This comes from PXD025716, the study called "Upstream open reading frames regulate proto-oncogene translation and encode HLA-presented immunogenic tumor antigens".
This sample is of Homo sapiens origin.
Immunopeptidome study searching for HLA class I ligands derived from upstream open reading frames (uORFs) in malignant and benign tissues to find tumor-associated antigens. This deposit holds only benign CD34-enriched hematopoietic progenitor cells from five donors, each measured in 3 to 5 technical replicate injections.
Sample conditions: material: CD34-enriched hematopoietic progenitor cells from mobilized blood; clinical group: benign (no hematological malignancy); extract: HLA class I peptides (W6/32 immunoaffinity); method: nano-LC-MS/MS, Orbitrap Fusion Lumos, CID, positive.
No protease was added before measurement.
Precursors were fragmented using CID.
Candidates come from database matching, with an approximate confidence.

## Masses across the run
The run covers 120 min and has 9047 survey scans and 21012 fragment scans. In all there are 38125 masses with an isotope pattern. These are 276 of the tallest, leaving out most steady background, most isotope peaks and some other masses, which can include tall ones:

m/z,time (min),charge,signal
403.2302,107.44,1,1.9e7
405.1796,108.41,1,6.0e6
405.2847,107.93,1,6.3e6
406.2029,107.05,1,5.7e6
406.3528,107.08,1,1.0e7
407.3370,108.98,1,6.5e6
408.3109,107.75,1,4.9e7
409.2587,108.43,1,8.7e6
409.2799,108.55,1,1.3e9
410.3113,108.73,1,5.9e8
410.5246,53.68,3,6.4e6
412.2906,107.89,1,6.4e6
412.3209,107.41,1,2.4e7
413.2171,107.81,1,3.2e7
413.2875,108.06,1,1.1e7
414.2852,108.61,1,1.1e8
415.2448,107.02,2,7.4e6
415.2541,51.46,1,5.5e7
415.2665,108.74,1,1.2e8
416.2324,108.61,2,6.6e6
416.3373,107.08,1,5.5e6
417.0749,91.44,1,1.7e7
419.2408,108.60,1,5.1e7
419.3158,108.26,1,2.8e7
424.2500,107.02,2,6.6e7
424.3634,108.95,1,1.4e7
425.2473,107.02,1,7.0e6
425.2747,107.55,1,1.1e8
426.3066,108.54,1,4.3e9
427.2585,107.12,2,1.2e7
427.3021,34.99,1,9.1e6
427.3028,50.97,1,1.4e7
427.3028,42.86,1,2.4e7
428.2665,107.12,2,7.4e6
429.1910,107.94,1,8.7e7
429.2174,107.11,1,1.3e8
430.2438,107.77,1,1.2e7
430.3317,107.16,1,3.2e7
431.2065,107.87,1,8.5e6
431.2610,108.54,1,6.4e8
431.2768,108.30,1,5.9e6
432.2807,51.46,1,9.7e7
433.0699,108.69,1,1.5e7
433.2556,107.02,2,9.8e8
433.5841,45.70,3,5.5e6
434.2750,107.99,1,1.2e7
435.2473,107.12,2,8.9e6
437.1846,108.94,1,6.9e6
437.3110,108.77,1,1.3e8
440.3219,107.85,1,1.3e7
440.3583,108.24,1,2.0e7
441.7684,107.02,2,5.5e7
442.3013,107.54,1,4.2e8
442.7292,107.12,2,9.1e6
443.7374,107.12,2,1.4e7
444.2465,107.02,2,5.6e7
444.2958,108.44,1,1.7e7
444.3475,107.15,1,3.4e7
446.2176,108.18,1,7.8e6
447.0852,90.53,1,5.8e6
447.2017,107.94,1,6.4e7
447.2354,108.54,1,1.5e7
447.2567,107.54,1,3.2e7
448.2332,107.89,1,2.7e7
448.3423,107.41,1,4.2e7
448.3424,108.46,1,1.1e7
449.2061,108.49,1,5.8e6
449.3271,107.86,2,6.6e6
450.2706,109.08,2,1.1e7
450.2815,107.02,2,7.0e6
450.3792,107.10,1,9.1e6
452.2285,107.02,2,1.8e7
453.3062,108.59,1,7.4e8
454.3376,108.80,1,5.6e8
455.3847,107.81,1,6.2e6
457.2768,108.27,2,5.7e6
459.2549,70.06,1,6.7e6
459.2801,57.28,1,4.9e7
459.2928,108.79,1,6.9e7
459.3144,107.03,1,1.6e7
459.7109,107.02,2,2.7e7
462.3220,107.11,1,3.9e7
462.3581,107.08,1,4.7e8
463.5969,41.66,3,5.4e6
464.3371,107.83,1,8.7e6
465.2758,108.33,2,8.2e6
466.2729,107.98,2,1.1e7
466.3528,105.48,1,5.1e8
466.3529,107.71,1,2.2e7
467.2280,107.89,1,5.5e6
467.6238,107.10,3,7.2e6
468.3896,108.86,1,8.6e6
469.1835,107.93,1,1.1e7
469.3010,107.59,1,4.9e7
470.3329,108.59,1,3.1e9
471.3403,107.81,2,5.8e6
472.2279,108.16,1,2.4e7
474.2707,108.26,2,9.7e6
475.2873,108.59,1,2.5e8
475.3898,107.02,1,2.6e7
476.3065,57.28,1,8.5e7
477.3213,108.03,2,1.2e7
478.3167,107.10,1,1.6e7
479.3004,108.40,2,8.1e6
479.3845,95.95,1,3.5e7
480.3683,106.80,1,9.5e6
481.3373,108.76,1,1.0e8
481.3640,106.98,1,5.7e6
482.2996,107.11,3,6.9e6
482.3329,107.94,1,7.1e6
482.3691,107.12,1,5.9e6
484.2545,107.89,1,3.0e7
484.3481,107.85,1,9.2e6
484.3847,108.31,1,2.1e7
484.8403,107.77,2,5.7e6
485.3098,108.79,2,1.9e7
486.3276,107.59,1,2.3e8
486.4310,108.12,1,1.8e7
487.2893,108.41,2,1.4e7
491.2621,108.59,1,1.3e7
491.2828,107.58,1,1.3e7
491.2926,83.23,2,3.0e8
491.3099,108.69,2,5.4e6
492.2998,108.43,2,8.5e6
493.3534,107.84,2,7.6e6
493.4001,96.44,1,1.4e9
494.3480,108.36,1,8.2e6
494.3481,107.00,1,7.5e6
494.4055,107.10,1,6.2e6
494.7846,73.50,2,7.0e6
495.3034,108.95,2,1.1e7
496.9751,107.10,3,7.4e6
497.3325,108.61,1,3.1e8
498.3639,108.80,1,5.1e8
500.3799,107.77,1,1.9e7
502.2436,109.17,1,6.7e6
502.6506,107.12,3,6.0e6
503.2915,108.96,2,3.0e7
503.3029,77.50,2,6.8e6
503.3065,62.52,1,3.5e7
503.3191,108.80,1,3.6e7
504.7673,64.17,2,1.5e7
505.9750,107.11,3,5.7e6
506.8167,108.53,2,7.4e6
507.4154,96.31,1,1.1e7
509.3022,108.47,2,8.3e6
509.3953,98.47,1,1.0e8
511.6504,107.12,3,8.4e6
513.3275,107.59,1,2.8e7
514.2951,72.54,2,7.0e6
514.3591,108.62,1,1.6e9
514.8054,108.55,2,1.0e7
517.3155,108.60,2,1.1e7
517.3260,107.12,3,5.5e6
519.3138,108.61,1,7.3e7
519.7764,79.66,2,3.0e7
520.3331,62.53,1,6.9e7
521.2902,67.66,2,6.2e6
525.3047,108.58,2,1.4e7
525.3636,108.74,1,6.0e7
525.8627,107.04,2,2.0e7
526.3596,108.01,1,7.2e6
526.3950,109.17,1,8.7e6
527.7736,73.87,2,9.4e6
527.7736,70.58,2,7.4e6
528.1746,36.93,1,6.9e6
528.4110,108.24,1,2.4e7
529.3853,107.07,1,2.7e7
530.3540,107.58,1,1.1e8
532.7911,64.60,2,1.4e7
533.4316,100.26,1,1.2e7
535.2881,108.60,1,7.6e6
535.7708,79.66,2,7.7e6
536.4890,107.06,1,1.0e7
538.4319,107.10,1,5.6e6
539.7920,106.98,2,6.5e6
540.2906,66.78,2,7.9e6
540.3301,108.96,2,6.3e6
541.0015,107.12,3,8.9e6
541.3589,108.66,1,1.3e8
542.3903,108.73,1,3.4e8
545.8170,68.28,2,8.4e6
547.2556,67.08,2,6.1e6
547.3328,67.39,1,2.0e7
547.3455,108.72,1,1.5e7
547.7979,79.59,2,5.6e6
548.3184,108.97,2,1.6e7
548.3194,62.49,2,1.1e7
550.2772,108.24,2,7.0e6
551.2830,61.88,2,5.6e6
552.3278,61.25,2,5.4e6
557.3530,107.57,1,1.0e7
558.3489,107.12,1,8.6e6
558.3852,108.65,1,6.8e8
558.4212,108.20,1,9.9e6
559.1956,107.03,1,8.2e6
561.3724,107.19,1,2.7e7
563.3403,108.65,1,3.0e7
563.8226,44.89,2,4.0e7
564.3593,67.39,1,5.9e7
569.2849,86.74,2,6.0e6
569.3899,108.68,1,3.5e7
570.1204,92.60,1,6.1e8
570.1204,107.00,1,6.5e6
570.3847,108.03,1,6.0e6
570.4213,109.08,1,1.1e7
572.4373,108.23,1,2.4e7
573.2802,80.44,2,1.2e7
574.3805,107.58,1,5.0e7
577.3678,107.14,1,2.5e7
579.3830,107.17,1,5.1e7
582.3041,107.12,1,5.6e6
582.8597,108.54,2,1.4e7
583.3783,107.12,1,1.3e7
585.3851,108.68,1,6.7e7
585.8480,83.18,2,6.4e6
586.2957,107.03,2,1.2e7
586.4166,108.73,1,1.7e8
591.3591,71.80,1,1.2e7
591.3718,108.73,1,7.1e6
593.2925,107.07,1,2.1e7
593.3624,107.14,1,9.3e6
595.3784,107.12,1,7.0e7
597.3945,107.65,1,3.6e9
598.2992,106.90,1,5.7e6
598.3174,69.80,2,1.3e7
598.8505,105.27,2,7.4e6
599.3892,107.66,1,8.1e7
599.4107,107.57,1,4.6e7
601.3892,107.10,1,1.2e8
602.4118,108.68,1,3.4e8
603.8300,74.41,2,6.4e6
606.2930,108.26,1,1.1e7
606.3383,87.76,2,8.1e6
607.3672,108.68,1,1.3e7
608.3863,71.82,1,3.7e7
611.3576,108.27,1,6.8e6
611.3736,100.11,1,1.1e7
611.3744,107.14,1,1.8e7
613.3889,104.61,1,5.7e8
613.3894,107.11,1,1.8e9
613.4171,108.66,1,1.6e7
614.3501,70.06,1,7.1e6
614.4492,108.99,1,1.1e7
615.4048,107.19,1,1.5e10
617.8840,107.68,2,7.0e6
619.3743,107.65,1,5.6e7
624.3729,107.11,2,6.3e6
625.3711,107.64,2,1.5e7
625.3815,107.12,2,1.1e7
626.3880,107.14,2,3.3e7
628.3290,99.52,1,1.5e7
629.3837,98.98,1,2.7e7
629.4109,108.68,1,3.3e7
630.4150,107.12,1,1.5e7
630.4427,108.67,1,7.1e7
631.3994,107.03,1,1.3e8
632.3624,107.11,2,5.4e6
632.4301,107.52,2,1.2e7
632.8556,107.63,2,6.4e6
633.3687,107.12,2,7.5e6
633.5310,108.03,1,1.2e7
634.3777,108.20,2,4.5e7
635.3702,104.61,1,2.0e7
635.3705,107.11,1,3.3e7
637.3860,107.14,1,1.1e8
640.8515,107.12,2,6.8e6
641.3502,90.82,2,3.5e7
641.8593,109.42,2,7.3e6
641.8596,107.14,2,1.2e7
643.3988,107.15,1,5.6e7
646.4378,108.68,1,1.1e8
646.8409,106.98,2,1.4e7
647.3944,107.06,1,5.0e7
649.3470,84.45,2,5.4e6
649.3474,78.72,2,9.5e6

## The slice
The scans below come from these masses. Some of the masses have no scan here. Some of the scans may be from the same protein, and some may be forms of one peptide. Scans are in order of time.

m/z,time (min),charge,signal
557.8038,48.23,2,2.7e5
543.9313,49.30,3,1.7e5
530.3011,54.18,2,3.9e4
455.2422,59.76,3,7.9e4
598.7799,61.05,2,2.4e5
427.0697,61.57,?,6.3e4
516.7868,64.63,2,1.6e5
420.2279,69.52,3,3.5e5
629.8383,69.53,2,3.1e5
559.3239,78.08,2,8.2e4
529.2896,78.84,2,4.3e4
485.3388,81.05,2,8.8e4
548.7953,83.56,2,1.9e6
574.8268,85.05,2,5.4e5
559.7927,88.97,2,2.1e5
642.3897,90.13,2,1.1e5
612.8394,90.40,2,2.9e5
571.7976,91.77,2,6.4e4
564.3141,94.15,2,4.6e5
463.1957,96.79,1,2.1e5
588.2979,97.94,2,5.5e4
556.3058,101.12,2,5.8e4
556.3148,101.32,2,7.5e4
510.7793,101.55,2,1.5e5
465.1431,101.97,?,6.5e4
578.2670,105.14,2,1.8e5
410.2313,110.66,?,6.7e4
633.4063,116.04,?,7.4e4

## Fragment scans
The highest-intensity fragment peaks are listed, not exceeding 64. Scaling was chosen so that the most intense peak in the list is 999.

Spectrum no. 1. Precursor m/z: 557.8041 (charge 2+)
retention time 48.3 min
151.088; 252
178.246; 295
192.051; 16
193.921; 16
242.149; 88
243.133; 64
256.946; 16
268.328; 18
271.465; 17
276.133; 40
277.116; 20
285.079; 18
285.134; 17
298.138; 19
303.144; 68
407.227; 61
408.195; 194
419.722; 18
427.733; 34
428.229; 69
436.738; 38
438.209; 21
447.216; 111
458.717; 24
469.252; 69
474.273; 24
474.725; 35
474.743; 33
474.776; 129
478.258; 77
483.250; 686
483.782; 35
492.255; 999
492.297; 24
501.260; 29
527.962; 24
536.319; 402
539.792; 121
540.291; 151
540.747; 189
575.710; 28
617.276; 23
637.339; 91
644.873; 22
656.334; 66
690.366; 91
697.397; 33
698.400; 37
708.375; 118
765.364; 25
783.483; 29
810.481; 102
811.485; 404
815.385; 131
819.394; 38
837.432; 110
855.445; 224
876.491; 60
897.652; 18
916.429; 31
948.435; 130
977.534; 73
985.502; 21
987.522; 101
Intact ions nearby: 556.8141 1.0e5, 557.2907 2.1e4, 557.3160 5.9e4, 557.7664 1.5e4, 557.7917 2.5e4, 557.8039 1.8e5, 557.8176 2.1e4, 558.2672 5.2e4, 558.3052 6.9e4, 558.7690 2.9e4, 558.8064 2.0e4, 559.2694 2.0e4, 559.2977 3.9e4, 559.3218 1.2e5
Sequences that fit:
1. HTRELAFQI, 99%
Fragment annotation:
mz,ion
407.227,y3
876.491,y7
977.534,y8
637.339,b5
708.375,b6
855.445,b7
428.229,b7++
492.255,b8++
242.149,y2-H2O
243.133,y2-NH3
690.366,b6-H2O
837.432,b7-H2O
483.250,b8-H2O++
276.133,internal FQ

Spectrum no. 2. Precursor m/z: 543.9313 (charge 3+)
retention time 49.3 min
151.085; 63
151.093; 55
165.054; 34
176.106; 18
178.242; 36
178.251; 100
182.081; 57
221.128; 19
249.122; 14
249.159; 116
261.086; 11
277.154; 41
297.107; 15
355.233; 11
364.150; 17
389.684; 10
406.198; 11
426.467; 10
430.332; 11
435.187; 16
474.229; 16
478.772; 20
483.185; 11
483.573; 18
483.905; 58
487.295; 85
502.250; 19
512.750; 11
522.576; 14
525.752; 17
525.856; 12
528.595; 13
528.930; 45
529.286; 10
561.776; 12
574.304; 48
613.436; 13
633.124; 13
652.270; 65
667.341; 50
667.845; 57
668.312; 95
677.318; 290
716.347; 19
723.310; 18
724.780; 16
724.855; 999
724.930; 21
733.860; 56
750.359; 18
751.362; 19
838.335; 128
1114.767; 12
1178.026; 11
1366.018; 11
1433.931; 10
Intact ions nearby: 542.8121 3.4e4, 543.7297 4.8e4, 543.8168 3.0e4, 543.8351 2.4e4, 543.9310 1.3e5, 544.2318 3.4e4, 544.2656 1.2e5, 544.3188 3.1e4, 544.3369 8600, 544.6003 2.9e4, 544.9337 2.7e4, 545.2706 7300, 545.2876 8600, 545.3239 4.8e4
Sequences that fit:
1. YLEEKKQVEWDY, 99%
Fragment annotation:
mz,ion
182.081,y1
297.107,y2
483.185,y3
677.318,y10++
733.860,y11++
277.154,b2
406.198,b3
574.304,b9++
667.341,b10++
724.855,b11++
668.312,y10-H2O++
716.347,b11-NH3++
249.159,a2
667.845,b10++ isotope

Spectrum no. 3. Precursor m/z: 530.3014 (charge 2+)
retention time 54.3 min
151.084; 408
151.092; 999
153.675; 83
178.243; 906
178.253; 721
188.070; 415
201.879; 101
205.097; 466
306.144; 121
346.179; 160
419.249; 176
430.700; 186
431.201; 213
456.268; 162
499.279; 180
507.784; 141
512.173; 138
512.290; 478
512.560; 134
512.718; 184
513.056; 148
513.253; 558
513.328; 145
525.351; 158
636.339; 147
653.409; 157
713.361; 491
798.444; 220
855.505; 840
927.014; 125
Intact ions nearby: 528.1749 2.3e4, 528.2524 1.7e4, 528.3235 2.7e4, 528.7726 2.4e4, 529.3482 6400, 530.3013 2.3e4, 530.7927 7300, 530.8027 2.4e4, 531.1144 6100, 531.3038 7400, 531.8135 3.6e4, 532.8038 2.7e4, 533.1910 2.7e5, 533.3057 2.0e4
Sequences that fit:
1. AARLIQTTW, 99%
Fragment annotation:
mz,ion
205.097,y1
306.144,y2
525.351,b5
653.409,b6
855.505,b8
419.249,b8-H2O++

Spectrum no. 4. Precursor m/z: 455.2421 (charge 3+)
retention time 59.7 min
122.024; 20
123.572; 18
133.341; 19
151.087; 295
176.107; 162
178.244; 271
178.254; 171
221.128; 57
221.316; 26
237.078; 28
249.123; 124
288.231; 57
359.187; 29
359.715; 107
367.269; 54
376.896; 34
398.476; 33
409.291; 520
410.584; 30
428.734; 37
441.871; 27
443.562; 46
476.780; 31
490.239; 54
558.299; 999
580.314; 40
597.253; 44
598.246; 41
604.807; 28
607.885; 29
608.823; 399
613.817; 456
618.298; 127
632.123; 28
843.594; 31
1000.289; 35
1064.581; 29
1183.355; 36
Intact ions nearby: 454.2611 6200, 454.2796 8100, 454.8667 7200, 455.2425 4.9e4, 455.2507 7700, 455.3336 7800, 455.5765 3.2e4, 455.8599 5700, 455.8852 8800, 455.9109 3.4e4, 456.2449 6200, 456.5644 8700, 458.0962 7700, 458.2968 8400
Sequences that fit:
1. FTLREVQERW, 99%
Fragment annotation:
mz,ion
490.239,y3
618.298,y4
359.187,y5++
558.299,y8++
608.823,y9++
249.123,b2
580.314,b9++
428.734,b7-H2O++
221.128,a2

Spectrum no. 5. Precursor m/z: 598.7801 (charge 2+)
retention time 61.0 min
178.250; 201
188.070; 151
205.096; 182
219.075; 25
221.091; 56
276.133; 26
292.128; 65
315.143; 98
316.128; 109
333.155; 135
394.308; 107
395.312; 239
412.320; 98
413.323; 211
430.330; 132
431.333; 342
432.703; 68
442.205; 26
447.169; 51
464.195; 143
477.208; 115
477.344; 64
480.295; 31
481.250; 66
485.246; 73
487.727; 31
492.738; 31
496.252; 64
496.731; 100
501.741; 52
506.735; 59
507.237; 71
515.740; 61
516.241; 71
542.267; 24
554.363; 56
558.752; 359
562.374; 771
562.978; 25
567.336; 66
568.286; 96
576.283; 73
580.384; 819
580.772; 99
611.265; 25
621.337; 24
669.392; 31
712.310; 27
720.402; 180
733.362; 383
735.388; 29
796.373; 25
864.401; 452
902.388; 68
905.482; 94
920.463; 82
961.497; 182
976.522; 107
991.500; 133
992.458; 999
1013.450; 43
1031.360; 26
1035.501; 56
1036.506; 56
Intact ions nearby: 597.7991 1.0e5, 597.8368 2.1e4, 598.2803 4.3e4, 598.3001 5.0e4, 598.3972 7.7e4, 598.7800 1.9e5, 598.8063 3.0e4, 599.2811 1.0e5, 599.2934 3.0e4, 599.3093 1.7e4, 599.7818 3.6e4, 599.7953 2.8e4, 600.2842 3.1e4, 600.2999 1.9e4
Sequences that fit:
1. RAQETFMQW, 99%
Fragment annotation:
mz,ion
205.096,y1
333.155,y2
464.195,y3
611.265,y4
712.310,y5
485.246,b4
733.362,b6
864.401,b7
432.703,b7++
992.458,b8
496.731,b8++
315.143,y2-H2O
316.128,y2-NH3
447.169,y3-NH3
568.286,b5-H2O
487.727,b8-H2O++

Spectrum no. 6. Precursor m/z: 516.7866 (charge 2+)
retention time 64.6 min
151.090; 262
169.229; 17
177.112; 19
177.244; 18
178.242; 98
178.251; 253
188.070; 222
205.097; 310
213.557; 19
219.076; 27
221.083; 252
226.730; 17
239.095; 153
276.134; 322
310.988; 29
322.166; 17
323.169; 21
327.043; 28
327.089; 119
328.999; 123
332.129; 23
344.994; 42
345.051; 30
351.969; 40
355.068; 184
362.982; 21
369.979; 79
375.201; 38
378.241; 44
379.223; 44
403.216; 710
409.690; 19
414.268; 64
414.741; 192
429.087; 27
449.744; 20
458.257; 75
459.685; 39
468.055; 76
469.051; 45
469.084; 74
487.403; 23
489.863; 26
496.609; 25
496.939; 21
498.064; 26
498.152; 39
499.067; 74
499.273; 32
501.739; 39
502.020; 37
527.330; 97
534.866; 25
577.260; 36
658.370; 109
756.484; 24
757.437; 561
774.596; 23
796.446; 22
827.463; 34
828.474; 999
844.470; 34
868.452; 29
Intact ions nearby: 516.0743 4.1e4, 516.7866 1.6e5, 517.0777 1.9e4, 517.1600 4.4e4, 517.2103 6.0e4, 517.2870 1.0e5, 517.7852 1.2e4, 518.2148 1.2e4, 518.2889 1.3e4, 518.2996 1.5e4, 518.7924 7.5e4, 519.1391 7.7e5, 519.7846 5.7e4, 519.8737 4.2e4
Sequences that fit:
1. RAVTVMVAW, 85%
Fragment annotation:
mz,ion
205.097,y1
276.134,y2
375.201,y3
527.330,b5
658.370,b6
757.437,b7
379.223,b7++
828.474,b8
414.741,b8++

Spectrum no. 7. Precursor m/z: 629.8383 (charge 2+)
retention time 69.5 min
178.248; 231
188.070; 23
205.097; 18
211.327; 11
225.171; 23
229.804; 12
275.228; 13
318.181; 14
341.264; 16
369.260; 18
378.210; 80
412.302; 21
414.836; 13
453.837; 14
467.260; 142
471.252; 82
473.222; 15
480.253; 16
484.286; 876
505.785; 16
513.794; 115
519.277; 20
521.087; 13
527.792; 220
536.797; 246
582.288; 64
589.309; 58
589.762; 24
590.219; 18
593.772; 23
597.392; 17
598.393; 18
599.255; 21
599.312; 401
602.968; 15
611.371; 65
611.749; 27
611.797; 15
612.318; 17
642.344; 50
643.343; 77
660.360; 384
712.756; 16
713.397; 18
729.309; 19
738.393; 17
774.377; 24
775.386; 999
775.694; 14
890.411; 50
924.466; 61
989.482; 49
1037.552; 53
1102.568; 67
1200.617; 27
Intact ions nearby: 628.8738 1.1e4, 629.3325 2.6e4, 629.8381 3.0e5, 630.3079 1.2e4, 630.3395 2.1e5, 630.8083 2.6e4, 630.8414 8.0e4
Sequences that fit:
1. RLVDDRWLW, 99%
Fragment annotation:
mz,ion
205.097,y1
318.181,y2
660.360,y4
775.386,y5
890.411,y6
989.482,y7
1102.568,y8
369.260,b3
484.286,b4
599.312,b5
378.210,b6++
471.252,b7++
527.792,b8++
467.260,b4-NH3
582.288,b5-NH3
738.393,b6-NH3
924.466,b7-NH3
1037.552,b8-NH3
519.277,b8-NH3++
341.264,a3

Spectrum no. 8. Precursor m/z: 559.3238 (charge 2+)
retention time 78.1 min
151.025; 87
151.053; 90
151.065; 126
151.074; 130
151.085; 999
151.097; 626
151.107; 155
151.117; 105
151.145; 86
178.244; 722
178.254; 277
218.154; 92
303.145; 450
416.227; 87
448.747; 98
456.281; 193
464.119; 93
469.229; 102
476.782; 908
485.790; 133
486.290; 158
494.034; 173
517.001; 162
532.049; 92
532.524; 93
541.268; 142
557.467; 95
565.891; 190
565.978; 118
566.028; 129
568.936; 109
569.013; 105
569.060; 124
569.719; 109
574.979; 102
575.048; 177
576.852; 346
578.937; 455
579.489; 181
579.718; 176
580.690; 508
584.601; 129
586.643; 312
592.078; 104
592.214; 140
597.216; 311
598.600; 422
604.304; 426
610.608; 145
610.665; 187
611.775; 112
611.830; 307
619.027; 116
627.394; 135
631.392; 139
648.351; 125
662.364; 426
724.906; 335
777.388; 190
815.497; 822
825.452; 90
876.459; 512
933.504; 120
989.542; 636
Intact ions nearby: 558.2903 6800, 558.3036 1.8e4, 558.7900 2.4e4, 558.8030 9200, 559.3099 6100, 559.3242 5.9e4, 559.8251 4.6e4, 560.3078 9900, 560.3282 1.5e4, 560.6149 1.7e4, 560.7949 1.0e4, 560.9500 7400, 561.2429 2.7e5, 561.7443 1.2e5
Sequences that fit:
1. KLVDFVIHF, 99%
Fragment annotation:
mz,ion
303.145,y2
416.227,y3
662.364,y5
777.388,y6
876.459,y7
989.542,y8
456.281,b4
815.497,b7
476.782,b8++

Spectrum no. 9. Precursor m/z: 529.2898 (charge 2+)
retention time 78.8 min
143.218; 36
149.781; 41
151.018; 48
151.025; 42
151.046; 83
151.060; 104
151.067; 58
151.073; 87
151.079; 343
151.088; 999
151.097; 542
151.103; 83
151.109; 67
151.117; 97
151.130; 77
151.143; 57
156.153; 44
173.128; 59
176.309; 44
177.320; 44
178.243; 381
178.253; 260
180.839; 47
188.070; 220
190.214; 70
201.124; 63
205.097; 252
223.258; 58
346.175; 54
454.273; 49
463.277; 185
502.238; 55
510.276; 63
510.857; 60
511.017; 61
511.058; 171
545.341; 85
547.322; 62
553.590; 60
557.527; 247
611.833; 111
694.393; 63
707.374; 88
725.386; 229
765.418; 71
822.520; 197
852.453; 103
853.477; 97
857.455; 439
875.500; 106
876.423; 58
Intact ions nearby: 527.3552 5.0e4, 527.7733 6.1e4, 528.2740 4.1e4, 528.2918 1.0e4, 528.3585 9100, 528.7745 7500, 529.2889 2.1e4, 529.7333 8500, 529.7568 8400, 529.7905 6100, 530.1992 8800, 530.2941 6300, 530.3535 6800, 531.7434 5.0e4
Sequences that fit:
1. VTYFTIKW, 99%
Fragment annotation:
mz,ion
205.097,y1
547.322,y4
694.393,y5
857.455,y6
201.124,b2
725.386,b6
853.477,b7
346.175,b3-H2O
707.374,b6-H2O
173.128,a2

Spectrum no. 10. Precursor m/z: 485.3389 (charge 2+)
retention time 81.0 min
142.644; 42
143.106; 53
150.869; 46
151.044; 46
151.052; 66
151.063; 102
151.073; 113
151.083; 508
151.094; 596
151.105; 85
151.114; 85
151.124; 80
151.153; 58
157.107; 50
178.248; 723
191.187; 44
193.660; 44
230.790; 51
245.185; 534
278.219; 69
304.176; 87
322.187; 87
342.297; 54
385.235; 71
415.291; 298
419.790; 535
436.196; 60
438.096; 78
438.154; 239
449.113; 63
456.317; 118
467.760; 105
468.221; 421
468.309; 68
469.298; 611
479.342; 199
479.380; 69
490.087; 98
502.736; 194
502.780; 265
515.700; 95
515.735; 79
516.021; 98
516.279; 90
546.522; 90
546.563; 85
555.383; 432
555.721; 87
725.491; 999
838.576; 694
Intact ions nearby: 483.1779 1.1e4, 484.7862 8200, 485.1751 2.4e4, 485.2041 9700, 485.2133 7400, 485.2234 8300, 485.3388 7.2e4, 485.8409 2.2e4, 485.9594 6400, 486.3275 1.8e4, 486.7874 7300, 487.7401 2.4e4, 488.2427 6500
Sequences that fit:
1. KTLIVAVLL, 95%
Fragment annotation:
mz,ion
245.185,y2
415.291,y4
456.317,b4
555.383,b5
725.491,b7
838.576,b8
419.790,b8++

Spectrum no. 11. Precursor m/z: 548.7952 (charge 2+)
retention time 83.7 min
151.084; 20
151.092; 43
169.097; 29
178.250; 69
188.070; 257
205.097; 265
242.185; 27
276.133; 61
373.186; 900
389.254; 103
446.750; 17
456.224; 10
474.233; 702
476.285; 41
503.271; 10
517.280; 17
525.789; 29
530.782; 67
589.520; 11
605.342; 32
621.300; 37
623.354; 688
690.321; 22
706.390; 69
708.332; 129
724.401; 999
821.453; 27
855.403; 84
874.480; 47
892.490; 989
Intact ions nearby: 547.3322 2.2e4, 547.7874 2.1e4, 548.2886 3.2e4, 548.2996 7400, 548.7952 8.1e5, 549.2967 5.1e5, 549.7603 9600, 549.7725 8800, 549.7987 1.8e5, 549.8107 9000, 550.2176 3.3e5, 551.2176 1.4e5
Sequences that fit:
1. KLFSFTPAW, 99%
Fragment annotation:
mz,ion
205.097,y1
276.133,y2
373.186,y3
474.233,y4
621.300,y5
708.332,y6
855.403,y7
242.185,b2
389.254,b3
476.285,b4
623.354,b5
724.401,b6
821.453,b7
892.490,b8
446.750,b8++
456.224,y4-H2O
690.321,y6-H2O
605.342,b5-H2O
706.390,b6-H2O
874.480,b8-H2O
169.097,internal PA

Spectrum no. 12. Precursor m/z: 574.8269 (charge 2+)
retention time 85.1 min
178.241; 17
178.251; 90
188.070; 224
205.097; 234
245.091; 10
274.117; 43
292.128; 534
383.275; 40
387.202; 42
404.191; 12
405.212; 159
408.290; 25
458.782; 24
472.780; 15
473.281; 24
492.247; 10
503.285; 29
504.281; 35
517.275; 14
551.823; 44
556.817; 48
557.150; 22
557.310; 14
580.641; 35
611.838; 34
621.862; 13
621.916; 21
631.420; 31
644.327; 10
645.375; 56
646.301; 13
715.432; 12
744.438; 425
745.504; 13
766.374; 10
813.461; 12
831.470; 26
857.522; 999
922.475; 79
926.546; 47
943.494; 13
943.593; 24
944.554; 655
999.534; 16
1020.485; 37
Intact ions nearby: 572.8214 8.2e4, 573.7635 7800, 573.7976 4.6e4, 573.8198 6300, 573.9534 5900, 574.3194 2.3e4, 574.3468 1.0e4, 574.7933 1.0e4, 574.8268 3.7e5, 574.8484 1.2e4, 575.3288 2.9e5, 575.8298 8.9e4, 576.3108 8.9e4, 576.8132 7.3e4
Sequences that fit:
1. IIRDFVLSW, 99%
Fragment annotation:
mz,ion
205.097,y1
292.128,y2
405.212,y3
504.281,y4
766.374,y6
922.475,y7
383.275,b3
645.375,b5
744.438,b6
857.522,b7
944.554,b8
472.780,b8++
274.117,y2-H2O
387.202,y3-H2O
926.546,b8-H2O

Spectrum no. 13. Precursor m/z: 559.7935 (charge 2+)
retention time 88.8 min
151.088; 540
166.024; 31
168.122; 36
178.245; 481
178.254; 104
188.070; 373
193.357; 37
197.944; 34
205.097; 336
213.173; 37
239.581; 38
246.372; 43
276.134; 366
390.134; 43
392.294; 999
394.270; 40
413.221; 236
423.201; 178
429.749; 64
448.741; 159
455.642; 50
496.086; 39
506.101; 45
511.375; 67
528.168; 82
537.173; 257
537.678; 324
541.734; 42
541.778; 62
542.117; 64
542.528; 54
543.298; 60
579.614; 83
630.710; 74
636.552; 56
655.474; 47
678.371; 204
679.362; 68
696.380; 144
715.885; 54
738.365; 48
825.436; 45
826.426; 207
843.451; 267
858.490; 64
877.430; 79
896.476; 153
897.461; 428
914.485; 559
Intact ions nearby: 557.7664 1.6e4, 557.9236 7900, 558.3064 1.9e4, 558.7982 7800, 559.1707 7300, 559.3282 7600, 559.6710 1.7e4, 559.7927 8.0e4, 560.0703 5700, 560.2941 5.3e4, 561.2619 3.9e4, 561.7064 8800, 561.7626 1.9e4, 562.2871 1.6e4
Sequences that fit:
1. QIFHGLFAW, 99%
Fragment annotation:
mz,ion
205.097,y1
276.134,y2
423.201,y3
877.430,y7
696.380,b6
843.451,b7
914.485,b8
678.371,b6-H2O
825.436,b7-H2O
826.426,b7-NH3
413.221,b7-H2O++
896.476,b8-H2O
897.461,b8-NH3
448.741,b8-H2O++

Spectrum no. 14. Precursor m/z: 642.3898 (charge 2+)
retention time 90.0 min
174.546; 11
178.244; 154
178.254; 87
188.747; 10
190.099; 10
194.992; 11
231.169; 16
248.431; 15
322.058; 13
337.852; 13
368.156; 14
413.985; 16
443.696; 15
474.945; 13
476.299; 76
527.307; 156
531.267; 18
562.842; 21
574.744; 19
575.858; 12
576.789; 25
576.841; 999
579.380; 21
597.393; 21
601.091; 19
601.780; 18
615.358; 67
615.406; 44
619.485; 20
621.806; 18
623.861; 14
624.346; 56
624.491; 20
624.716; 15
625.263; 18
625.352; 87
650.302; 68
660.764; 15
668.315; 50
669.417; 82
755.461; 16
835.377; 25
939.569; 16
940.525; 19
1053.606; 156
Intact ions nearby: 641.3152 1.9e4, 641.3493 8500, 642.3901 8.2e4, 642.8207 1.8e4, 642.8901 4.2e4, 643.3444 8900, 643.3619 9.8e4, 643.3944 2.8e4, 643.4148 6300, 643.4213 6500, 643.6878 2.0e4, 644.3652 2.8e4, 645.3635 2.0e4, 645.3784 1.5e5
Sequences that fit:
1. RVYPVPDLLVI, 90%
Fragment annotation:
mz,ion
231.169,y2
669.417,y6
615.358,b5
940.525,b8
1053.606,b9
527.307,b9++
576.841,b10++

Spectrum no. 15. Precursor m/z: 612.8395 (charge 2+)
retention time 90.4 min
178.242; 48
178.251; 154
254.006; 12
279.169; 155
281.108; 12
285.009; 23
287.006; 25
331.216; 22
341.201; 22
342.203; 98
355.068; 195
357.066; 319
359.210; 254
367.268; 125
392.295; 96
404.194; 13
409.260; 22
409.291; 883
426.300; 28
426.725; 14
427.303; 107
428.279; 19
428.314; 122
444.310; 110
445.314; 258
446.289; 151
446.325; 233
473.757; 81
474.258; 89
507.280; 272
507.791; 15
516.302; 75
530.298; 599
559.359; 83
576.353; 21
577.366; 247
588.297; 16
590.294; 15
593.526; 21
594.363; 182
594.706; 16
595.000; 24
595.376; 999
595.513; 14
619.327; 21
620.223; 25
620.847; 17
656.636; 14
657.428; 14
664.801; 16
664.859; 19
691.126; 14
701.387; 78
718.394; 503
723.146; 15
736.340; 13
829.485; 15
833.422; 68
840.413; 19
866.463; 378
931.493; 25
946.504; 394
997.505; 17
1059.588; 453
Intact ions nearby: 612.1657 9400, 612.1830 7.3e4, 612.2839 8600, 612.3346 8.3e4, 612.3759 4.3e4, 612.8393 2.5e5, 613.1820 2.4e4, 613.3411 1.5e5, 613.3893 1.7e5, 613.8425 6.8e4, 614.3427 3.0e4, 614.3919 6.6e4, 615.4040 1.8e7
Sequences that fit:
1. KVMPYVDILF, 99%
Fragment annotation:
mz,ion
279.169,y2
507.280,y4
866.463,y7
997.505,y8
359.210,b3
619.327,b5
718.394,b6
833.422,b7
946.504,b8
473.757,b8++
1059.588,b9
530.298,b9++
341.201,b3-H2O
331.216,a3
342.203,internal DIL
588.297,internal PYVDI
701.387,internal PYVDIL
474.258,b8++ isotope

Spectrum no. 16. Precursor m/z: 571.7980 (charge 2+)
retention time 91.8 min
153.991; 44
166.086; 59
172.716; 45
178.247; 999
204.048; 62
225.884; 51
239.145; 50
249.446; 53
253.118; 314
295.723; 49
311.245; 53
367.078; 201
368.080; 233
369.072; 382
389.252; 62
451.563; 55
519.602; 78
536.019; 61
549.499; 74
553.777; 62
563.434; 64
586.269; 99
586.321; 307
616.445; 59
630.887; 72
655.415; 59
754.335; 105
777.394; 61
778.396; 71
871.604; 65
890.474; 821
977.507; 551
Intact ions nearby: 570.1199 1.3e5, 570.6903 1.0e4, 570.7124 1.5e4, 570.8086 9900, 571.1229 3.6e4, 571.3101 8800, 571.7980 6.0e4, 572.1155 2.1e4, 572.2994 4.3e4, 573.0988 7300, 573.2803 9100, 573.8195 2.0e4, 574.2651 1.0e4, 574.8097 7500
Sequences that fit:
1. KIFSDWLSF, 99%
Fragment annotation:
mz,ion
166.086,y1
253.118,y2
754.335,y6
389.252,b3
777.394,b6
890.474,b7
977.507,b8

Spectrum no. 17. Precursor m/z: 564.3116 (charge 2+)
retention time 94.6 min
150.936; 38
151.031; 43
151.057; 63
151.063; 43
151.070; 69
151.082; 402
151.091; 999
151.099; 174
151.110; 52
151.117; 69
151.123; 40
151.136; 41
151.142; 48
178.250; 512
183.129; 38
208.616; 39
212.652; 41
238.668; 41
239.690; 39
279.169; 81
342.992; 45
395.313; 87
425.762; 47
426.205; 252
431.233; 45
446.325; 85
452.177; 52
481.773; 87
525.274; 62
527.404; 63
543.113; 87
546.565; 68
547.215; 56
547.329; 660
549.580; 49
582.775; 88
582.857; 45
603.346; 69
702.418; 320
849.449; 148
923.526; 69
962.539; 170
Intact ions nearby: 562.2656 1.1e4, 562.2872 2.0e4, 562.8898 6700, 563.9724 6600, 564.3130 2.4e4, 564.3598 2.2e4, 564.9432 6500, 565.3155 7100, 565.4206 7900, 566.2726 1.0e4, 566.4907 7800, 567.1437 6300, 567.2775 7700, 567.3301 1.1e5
Sequences that fit:
1. KVFDLVM[+15.9949]LF, 98%
Fragment annotation:
mz,ion
279.169,y2
426.205,y3
525.274,y4
603.346,b5
702.418,b6
849.449,b7
962.539,b8
481.773,b8++

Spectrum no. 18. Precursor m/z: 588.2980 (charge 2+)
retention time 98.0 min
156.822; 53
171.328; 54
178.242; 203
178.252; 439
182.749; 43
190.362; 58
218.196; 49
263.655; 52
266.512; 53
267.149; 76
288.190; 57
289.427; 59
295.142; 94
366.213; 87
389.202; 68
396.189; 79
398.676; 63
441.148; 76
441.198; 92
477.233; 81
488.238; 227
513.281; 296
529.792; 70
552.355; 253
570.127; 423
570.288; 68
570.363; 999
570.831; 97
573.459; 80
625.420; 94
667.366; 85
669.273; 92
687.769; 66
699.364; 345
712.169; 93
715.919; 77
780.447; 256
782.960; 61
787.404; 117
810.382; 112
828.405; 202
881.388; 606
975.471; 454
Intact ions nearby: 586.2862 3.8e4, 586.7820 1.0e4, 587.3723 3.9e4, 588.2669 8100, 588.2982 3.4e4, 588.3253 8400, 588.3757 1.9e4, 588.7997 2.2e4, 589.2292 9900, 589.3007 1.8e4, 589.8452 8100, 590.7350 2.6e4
Sequences that fit:
1. SLFEWFHPL, 99%
Fragment annotation:
mz,ion
366.213,y3
513.281,y4
699.364,y5
828.405,y6
975.471,y7
488.238,y7++
477.233,b4
810.382,b6

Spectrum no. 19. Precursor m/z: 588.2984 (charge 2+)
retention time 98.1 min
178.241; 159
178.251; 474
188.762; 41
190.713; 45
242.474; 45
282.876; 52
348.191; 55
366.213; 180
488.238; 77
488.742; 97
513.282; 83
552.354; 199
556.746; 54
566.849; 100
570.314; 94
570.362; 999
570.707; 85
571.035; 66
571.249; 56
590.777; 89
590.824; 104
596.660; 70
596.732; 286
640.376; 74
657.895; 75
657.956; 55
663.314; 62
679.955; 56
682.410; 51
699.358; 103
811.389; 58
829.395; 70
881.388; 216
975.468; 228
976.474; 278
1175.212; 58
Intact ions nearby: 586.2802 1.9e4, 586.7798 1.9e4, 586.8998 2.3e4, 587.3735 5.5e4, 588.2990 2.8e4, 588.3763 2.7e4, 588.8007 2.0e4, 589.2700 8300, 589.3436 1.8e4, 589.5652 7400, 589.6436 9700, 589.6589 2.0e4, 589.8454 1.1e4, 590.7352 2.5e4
The same precursor as scan 18 and at about the same time. The peaks in common include that scan's y3, y4, y5, y7 and y7++.
Sequences that fit:
1. SLFEWFHPL, 99%
Fragment annotation:
mz,ion
366.213,y3
513.282,y4
699.358,y5
975.468,y7
488.238,y7++
348.191,b3
663.314,b5
976.474,y7 isotope

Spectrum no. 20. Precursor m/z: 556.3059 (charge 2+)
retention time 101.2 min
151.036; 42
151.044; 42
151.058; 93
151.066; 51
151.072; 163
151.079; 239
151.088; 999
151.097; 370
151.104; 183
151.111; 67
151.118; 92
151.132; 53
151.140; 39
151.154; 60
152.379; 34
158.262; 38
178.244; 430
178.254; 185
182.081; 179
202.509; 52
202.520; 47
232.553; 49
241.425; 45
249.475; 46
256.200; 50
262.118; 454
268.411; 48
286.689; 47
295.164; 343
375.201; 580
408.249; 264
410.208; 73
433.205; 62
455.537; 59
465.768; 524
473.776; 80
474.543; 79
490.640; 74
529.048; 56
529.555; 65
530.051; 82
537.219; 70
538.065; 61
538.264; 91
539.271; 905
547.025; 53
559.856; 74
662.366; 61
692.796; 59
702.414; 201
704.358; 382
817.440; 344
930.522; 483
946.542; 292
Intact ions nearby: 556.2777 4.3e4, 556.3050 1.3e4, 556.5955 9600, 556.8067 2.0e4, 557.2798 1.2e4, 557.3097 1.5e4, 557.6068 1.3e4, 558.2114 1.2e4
Sequences that fit:
1. FINLTDLLY, 80%
Fragment annotation:
mz,ion
182.081,y1
295.164,y2
408.249,y3
375.201,b3
704.358,b6
817.440,b7
930.522,b8

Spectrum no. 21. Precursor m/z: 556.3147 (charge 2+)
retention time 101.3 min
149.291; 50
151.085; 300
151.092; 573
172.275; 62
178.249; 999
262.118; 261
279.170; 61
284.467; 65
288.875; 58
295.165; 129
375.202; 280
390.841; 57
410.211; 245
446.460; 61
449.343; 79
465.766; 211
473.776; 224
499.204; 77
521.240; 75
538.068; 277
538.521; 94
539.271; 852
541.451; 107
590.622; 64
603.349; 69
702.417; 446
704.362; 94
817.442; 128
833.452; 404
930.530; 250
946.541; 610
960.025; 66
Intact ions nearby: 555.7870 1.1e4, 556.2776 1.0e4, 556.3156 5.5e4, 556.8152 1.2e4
Relative to scan 17, this peptide measures about 15.99 Da lighter. Recurring here: scan 17's b5, b6 and y2. Moved by the same mass, divided by the ion's charge: that scan's b7 to 833.452, b8 to 946.541, b8++ to 473.776, y3 to 410.211.
Sequences that fit:
1. KVFDLVMLF, 95%
Fragment annotation:
mz,ion
279.170,y2
410.211,y3
603.349,b5
702.417,b6
833.452,b7
946.541,b8
473.776,b8++

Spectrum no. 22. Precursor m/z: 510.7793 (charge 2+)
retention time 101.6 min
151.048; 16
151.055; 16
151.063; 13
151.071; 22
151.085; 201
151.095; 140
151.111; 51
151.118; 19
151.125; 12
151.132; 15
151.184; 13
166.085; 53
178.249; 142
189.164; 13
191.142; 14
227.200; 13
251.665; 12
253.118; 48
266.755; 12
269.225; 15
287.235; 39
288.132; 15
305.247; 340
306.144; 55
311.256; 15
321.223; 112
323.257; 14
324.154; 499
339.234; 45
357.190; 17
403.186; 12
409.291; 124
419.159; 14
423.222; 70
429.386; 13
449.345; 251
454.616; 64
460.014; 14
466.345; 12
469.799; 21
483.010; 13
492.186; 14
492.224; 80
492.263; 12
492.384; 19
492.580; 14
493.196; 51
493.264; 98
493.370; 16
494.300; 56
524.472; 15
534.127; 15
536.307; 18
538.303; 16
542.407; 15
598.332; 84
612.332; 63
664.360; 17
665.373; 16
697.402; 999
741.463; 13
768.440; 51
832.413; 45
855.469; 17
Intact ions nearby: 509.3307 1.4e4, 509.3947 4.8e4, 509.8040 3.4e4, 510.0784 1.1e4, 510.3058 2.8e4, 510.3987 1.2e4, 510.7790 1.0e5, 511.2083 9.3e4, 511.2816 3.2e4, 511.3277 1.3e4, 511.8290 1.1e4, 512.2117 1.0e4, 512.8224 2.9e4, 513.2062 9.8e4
Sequences that fit:
1. AVWQLVASF, 99%
Fragment annotation:
mz,ion
166.085,y1
253.118,y2
324.154,y3
423.222,y4
536.307,y5
664.360,y6
357.190,b3
598.332,b5
697.402,b6
768.440,b7
855.469,b8
306.144,y3-H2O

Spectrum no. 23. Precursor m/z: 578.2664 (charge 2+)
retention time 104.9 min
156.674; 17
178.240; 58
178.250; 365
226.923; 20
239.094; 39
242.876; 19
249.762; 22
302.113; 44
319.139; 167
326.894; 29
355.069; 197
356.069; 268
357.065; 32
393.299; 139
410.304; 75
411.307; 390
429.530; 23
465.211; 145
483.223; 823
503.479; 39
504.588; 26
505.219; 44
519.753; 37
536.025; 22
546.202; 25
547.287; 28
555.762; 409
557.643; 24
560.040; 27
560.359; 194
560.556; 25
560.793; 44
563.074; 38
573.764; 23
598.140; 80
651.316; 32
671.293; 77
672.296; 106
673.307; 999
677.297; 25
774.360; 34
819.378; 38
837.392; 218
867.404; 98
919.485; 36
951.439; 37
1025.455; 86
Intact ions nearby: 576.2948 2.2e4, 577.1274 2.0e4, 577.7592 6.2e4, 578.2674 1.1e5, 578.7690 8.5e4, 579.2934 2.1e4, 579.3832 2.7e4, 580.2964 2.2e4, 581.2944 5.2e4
Sequences that fit:
1. FSFTPAWNW, 99%
Fragment annotation:
mz,ion
319.139,y2
505.219,y3
673.307,y5
774.360,y6
483.223,b4
651.316,b6
837.392,b7
951.439,b8
302.113,y2-NH3
465.211,b4-H2O
819.378,b7-H2O

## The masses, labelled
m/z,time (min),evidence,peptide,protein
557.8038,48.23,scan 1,HTRELAFQI,DDX39B (or a close relative)
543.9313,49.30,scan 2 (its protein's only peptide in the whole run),YLEEKKQVEWDY,GBP4 (rests on one peptide)
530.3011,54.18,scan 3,AARLIQTTW,ASPM
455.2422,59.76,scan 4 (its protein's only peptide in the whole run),FTLREVQERW,MCRS1 (rests on one peptide)
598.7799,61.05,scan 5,RAQETFMQW,ABHD2
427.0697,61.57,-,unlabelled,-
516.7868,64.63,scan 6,RAVTVMVAW,MARCHF6
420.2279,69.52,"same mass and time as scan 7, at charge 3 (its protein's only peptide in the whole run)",RLVDDRWLW,FBXL12 (rests on one peptide)
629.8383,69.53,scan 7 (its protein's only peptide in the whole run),RLVDDRWLW,FBXL12 (rests on one peptide)
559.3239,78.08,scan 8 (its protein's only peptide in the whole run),KLVDFVIHF,ARPC4 (rests on one peptide)
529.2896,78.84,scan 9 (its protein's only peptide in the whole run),VTYFTIKW,ATAD1 (rests on one peptide)
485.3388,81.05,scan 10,KTLIVAVLL,MARCHF6
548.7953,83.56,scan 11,KLFSFTPAW,PYCARD
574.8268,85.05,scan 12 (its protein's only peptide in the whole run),IIRDFVLSW,SNX19 (rests on one peptide)
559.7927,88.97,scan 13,QIFHGLFAW,FANCD2
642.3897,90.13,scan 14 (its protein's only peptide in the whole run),RVYPVPDLLVI,POLE2 (rests on one peptide)
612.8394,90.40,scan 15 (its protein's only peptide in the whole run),KVMPYVDILF,ADK (rests on one peptide)
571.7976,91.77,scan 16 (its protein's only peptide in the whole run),KIFSDWLSF,ZNF596 (rests on one peptide)
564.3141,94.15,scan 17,KVFDLVM[+15.9949]LF,FANCD2
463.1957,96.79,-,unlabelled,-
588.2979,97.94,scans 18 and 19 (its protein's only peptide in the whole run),SLFEWFHPL,FUCA2 (rests on one peptide)
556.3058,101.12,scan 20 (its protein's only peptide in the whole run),FINLTDLLY (uncertain),"FLII, if the peptide is right (rests on one peptide)"
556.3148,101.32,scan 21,KVFDLVMLF,FANCD2
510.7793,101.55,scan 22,AVWQLVASF,SLC20A1
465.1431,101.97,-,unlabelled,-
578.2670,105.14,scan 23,FSFTPAWNW,PYCARD
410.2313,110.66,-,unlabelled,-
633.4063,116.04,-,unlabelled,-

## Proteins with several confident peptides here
- Scans 6 and 10: 2 peptides of E3 ubiquitin-protein ligase MARCHF6 (MARCHF6, O60337). These scans cover residues 690-698 and 719-727 of its 910 residues.
- Scans 11 and 23: 2 peptides of Apoptosis-associated speck-like protein containing a CARD (PYCARD, Q9ULZ3). These scans cover residues 161-171 of its 195 residues.
- Scans 13, 17 and 21: 2 peptides of Fanconi anemia group D2 protein (FANCD2, Q9BXW9). These scans cover residues 378-386 and 1067-1075 of its 1451 residues.